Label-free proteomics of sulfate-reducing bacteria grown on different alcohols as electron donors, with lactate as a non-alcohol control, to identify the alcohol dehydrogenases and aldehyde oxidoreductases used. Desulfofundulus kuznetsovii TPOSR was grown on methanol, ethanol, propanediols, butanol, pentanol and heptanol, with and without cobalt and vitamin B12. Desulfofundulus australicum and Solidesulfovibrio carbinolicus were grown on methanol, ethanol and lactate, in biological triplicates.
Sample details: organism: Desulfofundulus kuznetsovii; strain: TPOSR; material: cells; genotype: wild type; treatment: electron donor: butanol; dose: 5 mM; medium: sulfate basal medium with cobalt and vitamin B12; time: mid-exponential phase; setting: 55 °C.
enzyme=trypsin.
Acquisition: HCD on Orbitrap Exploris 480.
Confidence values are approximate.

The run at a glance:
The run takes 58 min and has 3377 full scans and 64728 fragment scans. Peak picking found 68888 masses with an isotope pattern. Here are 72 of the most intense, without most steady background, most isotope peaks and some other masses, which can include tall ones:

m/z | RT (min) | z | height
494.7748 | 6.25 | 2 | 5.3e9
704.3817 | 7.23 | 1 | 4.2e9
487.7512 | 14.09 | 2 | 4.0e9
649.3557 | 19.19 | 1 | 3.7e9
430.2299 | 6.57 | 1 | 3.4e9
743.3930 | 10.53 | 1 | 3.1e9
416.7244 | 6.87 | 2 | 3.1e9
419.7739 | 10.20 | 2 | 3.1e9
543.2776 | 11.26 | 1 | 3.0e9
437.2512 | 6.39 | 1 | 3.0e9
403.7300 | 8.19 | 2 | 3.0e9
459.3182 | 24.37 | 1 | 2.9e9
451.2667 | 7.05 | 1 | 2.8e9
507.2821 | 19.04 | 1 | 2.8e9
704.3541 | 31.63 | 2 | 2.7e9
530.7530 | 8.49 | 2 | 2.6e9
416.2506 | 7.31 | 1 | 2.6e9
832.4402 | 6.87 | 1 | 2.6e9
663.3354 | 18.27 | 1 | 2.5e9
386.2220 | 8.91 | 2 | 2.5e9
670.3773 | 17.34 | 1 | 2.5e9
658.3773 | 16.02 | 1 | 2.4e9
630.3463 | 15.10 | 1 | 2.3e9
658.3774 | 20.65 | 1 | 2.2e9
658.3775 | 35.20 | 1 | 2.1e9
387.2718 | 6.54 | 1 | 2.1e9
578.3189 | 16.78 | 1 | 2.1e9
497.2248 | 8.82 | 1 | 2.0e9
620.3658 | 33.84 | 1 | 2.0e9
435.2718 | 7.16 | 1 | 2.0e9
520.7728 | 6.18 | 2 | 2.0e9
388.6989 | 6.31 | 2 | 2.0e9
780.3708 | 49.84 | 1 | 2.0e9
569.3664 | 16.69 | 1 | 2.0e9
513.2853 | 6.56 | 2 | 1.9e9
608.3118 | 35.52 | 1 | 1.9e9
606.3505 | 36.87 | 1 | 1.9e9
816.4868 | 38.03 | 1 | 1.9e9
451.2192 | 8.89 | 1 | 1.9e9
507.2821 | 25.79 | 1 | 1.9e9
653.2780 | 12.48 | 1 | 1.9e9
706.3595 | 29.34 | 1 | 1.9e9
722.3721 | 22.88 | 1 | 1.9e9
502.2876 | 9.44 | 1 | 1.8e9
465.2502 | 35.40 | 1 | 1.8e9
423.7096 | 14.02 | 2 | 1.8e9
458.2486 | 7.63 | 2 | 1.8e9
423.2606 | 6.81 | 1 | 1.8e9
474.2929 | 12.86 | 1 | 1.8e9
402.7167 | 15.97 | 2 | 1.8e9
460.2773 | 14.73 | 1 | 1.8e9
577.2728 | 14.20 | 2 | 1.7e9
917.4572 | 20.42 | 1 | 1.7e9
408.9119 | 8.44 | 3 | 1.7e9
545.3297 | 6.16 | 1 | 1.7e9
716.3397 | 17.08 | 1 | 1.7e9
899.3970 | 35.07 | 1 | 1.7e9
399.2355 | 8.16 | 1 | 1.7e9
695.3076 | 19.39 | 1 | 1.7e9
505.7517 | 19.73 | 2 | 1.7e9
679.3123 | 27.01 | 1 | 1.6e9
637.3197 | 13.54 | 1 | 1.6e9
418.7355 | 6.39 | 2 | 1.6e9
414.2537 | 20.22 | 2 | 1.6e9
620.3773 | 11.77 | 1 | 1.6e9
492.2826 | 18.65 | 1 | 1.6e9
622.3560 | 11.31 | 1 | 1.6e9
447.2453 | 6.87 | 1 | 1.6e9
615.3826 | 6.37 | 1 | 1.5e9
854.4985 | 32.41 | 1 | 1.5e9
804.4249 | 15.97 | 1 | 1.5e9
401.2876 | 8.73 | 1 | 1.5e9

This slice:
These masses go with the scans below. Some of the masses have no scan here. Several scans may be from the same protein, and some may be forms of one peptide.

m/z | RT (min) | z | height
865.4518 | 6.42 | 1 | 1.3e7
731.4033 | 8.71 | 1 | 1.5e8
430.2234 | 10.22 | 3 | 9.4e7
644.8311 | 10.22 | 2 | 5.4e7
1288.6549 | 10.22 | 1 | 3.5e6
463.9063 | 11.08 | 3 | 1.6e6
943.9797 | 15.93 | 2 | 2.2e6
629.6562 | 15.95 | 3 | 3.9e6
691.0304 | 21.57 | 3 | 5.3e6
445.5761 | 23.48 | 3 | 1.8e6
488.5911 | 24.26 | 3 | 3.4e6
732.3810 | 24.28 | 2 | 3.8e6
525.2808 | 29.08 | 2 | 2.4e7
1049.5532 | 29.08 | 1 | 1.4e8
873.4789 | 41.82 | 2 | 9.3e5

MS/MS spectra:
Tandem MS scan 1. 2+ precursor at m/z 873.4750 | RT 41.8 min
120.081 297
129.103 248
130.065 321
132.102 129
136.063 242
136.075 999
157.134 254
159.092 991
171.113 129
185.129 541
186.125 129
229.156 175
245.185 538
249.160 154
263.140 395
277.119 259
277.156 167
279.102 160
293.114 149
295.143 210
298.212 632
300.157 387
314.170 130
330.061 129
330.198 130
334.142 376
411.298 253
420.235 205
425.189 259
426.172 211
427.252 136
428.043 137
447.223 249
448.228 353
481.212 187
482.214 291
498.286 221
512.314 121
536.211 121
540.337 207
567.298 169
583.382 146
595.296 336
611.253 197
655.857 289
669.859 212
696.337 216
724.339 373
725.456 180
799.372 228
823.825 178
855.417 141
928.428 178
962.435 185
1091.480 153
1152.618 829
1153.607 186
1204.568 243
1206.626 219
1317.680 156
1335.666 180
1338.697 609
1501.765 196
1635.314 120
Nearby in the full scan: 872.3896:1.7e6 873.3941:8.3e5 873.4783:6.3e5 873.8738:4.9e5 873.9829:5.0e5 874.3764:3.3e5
Assignments: 132.102 y1, 136.075 imm Y, 157.134 a2, 159.092 imm W, 185.129 b2, 186.125 GK internal, 245.185 y2, 249.160 YL-CO internal, 277.156 YL internal, 298.212 b3, 300.157 LEG internal, 411.298 b4, 540.337 b5, 595.296 y11-NH3^2, 669.859 b13^2, 725.456 b7, 1152.618 b12, 1206.626 y11, 1335.666 y12, 1338.697 b13, 1501.765 b14
Possible peptides:
- AIILEGKPAGSDWYLL	0.99
Protein: Aldehyde:ferredoxin oxidoreductase (SAMN02745219_01163, A0A1M6EA57, Desulfofundulus thermosubterraneus)

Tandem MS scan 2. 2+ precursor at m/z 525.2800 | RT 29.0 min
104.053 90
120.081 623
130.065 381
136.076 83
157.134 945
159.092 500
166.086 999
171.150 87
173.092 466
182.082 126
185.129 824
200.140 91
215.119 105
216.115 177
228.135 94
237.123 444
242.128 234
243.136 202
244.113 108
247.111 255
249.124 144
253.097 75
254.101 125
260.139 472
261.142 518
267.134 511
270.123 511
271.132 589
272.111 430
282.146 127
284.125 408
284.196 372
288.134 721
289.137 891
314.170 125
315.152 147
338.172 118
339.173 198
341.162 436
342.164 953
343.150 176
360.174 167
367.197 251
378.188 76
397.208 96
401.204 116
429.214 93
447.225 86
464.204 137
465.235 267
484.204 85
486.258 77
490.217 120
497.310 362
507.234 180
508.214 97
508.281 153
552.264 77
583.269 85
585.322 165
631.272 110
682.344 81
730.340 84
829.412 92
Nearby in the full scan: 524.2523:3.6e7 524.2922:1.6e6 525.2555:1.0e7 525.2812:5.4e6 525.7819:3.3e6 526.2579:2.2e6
Assignments: 120.081 imm F, 157.134 a2, 166.086 y1, 185.129 b2, 249.124 y2-H2O, 267.134 y2, 284.196 b3, 314.170 VVD internal, 401.204 VVDS internal, 447.225 y4-H2O, 465.235 y4, 552.264 y5, 585.322 b6
Possible peptides:
- AIVVDSPTTF	0.99
Protein: Aldehyde:ferredoxin oxidoreductase (SAMN02745219_01163, A0A1M6EA57, Desulfofundulus thermosubterraneus)

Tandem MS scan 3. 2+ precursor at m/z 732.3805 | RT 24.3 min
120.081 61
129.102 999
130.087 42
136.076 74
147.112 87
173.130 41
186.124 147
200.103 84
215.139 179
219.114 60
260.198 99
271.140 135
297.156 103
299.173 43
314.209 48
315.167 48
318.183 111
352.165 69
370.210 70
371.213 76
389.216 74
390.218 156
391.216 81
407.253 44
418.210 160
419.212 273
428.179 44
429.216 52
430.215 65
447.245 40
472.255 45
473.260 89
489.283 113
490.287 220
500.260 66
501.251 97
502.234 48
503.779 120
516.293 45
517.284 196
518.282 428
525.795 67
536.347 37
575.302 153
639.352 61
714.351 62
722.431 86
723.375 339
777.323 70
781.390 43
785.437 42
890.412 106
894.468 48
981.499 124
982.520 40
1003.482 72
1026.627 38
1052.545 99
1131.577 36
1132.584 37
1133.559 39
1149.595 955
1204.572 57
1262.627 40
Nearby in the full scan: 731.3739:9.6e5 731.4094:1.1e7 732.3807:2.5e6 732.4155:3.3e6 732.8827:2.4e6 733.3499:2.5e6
Assignments: 129.102 y1-H2O, 130.087 y1-NH3, 136.076 imm Y, 147.112 y1, 260.198 y2, 297.156 b3-H2O, 315.167 b3, 428.179 PAGSD internal, 536.347 y4, 575.302 y10^2, 639.352 y11^2, 722.431 y5, 723.375 precursor-H2O^2, 981.499 y8, 1052.545 y9, 1131.577 y10-H2O, 1132.584 y10-NH3, 1149.595 y10, 1204.572 b11
Possible peptides:
- EGKPAGSDWYLLK	0.99
Protein: Aldehyde:ferredoxin oxidoreductase (SAMN02745219_01163, A0A1M6EA57, Desulfofundulus thermosubterraneus)

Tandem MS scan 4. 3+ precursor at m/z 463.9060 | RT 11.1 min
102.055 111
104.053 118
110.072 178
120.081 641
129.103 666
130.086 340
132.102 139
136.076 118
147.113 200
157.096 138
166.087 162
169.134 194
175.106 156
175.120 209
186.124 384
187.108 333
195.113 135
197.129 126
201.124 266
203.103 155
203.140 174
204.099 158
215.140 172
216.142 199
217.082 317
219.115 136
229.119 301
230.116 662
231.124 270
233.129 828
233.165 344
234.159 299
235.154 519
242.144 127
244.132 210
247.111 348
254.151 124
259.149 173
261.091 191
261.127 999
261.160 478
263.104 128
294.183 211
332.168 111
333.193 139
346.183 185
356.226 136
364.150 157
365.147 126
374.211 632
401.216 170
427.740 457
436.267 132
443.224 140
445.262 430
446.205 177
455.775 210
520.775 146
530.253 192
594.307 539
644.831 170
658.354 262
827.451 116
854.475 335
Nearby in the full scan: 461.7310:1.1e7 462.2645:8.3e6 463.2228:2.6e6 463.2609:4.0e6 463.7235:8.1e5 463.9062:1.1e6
Assignments: 102.055 imm E, 120.081 imm F, 175.106 a2, 175.120 y1, 203.103 b2, 364.150 TFD internal, 401.216 y3, 427.740 y7^2, 520.775 y9^2, 530.253 y4, 594.307 y10^2, 644.831 y11^2, 658.354 y5, 854.475 y7
Possible peptides:
- TTFDAPVKEPER	0.99
Protein: Aldehyde:ferredoxin oxidoreductase (SAMN02745219_01163, A0A1M6EA57, Desulfofundulus thermosubterraneus)

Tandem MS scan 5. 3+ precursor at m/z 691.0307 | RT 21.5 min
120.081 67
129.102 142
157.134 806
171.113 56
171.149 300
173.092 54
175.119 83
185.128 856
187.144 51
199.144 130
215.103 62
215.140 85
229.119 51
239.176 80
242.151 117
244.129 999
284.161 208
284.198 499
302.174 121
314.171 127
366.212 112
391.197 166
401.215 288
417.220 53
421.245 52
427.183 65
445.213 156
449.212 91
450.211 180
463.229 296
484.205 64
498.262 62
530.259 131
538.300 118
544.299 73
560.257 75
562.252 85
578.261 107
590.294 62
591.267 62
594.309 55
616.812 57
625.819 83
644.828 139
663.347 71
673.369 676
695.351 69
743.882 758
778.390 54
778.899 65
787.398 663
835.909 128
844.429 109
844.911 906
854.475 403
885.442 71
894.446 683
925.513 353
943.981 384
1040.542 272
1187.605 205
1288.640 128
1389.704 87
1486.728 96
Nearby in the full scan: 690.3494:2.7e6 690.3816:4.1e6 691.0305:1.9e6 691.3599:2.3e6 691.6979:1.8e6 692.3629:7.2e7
Against scan 4, this peptide measures about 681.37 Da heavier. Recurring here: scan 4's y1, y3, y4, y7, y10^2 and y11^2.
Assignments: 120.081 imm F, 157.134 a2, 171.149 VV-CO internal, 175.119 y1, 185.128 b2, 199.144 VV internal, 215.103 VD internal, 284.198 b3, 314.171 VVD internal, 401.215 y3, 530.259 y4, 562.252 PTTFD internal, 594.309 y10^2, 644.828 y11^2, 695.351 y12^2, 743.882 y13^2, 778.390 y14-H2O^2, 778.899 y14-H2O^2+i, 787.398 y14^2, 835.909 y15-H2O^2, 844.911 y15^2, 854.475 y7, 885.442 y16-H2O^2, 894.446 y16^2, 925.513 y8, 943.981 y17^2, 1040.542 y9, 1187.605 y10, 1389.704 y12
Possible peptides:
- AIVVDSPTTFDAPVKEPER	0.99
Protein: Aldehyde:ferredoxin oxidoreductase (SAMN02745219_01163, A0A1M6EA57, Desulfofundulus thermosubterraneus)

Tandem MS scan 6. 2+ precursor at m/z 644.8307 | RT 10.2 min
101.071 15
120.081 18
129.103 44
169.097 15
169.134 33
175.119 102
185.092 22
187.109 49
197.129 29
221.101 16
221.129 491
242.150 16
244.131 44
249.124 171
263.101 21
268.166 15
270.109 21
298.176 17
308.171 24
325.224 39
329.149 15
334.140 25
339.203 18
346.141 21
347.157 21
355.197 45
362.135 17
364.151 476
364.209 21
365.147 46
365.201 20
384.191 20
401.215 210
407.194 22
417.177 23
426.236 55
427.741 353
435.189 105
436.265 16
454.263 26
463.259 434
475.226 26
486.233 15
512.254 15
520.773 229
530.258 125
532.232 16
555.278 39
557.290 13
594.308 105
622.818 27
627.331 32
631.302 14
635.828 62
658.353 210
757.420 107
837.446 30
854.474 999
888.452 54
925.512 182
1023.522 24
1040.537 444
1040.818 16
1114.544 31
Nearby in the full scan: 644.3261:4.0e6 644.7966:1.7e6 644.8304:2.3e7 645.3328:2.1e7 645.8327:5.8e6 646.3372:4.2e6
Compared with scan 4, the neutral mass is about 101.05 Da lighter. The peaks in common include scan 4's y1, y3, y4, y5, y7, y7^2, y9^2 and y10^2.
Assignments: 120.081 imm F, 169.097 AP internal, 169.134 PV-CO internal, 175.119 y1, 197.129 PV internal, 221.129 a2, 249.124 b2, 263.101 FD internal, 268.166 APV internal, 325.224 PVK internal, 334.140 FDA internal, 346.141 b3-H2O, 355.197 KEP internal, 364.151 b3, 384.191 y3-NH3, 401.215 y3, 407.194 a4, 417.177 b4-H2O, 427.741 y7^2, 435.189 b4, 463.259 y8^2, 520.773 y9^2, 530.258 y4, 594.308 y10^2, 635.828 precursor-H2O^2, 658.353 y5, 757.420 y6, 837.446 y7-NH3, 854.474 y7, 888.452 b8, 925.512 y8, 1040.537 y9, 1114.544 b10
Possible peptides:
- TFDAPVKEPER	0.99
Protein: Aldehyde:ferredoxin oxidoreductase (SAMN02745219_01163, A0A1M6EA57, Desulfofundulus thermosubterraneus)

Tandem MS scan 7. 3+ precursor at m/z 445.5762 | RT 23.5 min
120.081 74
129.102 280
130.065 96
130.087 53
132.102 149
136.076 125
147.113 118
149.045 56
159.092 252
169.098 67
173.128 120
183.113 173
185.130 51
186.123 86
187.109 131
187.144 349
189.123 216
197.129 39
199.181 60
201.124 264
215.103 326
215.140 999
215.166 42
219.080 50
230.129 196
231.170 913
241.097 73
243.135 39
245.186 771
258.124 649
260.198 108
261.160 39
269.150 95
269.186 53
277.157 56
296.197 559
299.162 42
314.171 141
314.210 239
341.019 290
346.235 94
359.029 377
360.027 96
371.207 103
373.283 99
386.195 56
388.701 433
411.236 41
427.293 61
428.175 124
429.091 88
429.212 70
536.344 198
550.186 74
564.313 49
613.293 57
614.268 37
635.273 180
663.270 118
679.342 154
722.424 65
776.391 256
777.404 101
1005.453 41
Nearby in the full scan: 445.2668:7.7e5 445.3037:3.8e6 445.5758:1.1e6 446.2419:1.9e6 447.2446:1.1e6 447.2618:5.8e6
Compared with scan 3, this peptide measures about 129.04 Da lighter. The peaks in common include scan 3's y1, y2, y4 and y5. Shifted by that mass: scan 3's b3 to 186.123 (b2 here).
Assignments: 129.102 y1-H2O, 130.087 y1-NH3, 136.076 imm Y, 147.113 y1, 159.092 imm W, 169.098 b2-NH3, 186.123 b2, 187.144 y3^2, 260.198 y2, 373.283 y3, 411.236 b5, 536.344 y4, 613.293 b7, 722.424 y5
Possible peptides:
- GKPAGSDWYLLK	0.90
Protein: Aldehyde:ferredoxin oxidoreductase (SAMN02745219_01163, A0A1M6EA57, Desulfofundulus thermosubterraneus)

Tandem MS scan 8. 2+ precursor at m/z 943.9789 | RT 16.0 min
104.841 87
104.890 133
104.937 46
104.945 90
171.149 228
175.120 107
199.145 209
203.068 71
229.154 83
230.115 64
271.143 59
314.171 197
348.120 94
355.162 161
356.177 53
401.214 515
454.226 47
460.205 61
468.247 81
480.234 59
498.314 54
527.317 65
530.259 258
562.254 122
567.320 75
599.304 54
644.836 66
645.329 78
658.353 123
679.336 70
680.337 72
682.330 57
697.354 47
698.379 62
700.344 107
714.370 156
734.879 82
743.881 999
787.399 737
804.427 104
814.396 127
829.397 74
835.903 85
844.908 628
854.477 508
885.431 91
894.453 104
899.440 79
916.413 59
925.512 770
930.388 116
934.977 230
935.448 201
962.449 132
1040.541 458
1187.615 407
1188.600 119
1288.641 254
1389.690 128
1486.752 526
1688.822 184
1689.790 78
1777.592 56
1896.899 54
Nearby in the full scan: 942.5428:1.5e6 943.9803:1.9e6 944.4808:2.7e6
Relative to scan 5, this peptide measures about 184.13 Da lighter. Shared peaks include that scan's y8, y9, y10, y11^2, y12, y14^2, y15^2 and y16^2.
Assignments: 171.149 a2, 175.120 y1, 199.145 b2, 203.068 DS internal, 314.171 b3, 401.214 y3, 530.259 y4, 562.254 PTTFD internal, 599.304 b6, 644.836 y11^2, 658.353 y5, 682.330 b7-H2O, 700.344 b7, 734.879 b14-H2O^2, 743.881 b14^2, 787.399 y14^2, 829.397 b8-H2O, 835.903 y15-H2O^2, 844.908 y15^2, 854.477 y7, 885.431 y16-H2O^2, 894.453 y16^2, 925.512 y8, 934.977 precursor-H2O^2, 962.449 b9, 1040.541 y9, 1187.615 y10, 1288.641 y11, 1389.690 y12, 1486.752 b14, 1688.822 y15
Possible peptides:
- VVDSPTTFDAPVKEPER	0.99
Protein: Aldehyde:ferredoxin oxidoreductase (SAMN02745219_01163, A0A1M6EA57, Desulfofundulus thermosubterraneus)

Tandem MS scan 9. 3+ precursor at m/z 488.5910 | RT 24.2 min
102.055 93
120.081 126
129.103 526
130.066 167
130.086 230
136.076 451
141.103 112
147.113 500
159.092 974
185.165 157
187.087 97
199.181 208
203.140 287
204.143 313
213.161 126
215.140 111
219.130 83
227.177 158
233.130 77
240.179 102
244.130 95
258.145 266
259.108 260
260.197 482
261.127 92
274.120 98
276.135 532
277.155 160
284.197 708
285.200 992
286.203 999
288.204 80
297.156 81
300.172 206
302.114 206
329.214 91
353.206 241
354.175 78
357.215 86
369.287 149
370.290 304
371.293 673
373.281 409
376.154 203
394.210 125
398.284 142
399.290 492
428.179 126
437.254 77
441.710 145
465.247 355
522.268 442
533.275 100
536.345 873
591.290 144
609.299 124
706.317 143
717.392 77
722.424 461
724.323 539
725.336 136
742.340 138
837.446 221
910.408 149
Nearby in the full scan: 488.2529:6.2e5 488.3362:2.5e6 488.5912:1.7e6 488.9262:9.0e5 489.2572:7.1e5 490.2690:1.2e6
The same neutral mass as scan 3, at another charge and at about the same time. Shared peaks include scan 3's y1, y2, y4 and y5.
Assignments: 102.055 a1, 129.103 y1-H2O, 130.086 y1-NH3, 136.076 imm Y, 147.113 y1, 159.092 imm W, 199.181 LL-CO internal, 227.177 LL internal, 260.197 y2, 274.120 DW-CO internal, 277.155 YL internal, 297.156 b3-H2O, 302.114 DW internal, 353.206 y5-NH3^2, 373.281 y3, 394.210 b4-H2O, 428.179 PAGSD internal, 465.247 b5-H2O, 522.268 b6-H2O, 536.345 y4, 609.299 b7-H2O, 722.424 y5, 724.323 b8-H2O, 742.340 b8, 837.446 y6, 910.408 b9-H2O
Possible peptides:
- EGKPAGSDWYLLK	0.99
Protein: Aldehyde:ferredoxin oxidoreductase (SAMN02745219_01163, A0A1M6EA57, Desulfofundulus thermosubterraneus)

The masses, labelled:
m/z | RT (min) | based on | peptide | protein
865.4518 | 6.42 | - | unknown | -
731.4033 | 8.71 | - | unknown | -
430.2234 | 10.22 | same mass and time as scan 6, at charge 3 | TFDAPVKEPER | Aldehyde:ferredoxin oxidoreductase (A0A1M6EA57)
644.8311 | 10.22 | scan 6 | TFDAPVKEPER | Aldehyde:ferredoxin oxidoreductase (A0A1M6EA57)
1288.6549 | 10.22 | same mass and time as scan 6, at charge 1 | TFDAPVKEPER | Aldehyde:ferredoxin oxidoreductase (A0A1M6EA57)
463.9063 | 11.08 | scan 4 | TTFDAPVKEPER | Aldehyde:ferredoxin oxidoreductase (A0A1M6EA57)
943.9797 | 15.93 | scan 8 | VVDSPTTFDAPVKEPER | Aldehyde:ferredoxin oxidoreductase (A0A1M6EA57)
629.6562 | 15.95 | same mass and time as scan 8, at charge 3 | VVDSPTTFDAPVKEPER | Aldehyde:ferredoxin oxidoreductase (A0A1M6EA57)
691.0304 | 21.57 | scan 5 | AIVVDSPTTFDAPVKEPER | Aldehyde:ferredoxin oxidoreductase (A0A1M6EA57)
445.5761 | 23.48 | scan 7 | GKPAGSDWYLLK | Aldehyde:ferredoxin oxidoreductase (A0A1M6EA57)
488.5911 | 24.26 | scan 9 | EGKPAGSDWYLLK | Aldehyde:ferredoxin oxidoreductase (A0A1M6EA57)
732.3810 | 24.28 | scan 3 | EGKPAGSDWYLLK | Aldehyde:ferredoxin oxidoreductase (A0A1M6EA57)
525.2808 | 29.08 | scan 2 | AIVVDSPTTF | Aldehyde:ferredoxin oxidoreductase (A0A1M6EA57)
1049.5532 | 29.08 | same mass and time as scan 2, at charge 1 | AIVVDSPTTF | Aldehyde:ferredoxin oxidoreductase (A0A1M6EA57)
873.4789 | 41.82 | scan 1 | AIILEGKPAGSDWYLL | Aldehyde:ferredoxin oxidoreductase (A0A1M6EA57)

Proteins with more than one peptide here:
- Scans 1, 2, 3, 4, 5, 6, 7, 8 and 9: 8 peptides of Aldehyde:ferredoxin oxidoreductase (SAMN02745219_01163, A0A1M6EA57, Desulfofundulus thermosubterraneus). These scans cover residues 104-120 and 201-219 of its 576 residues.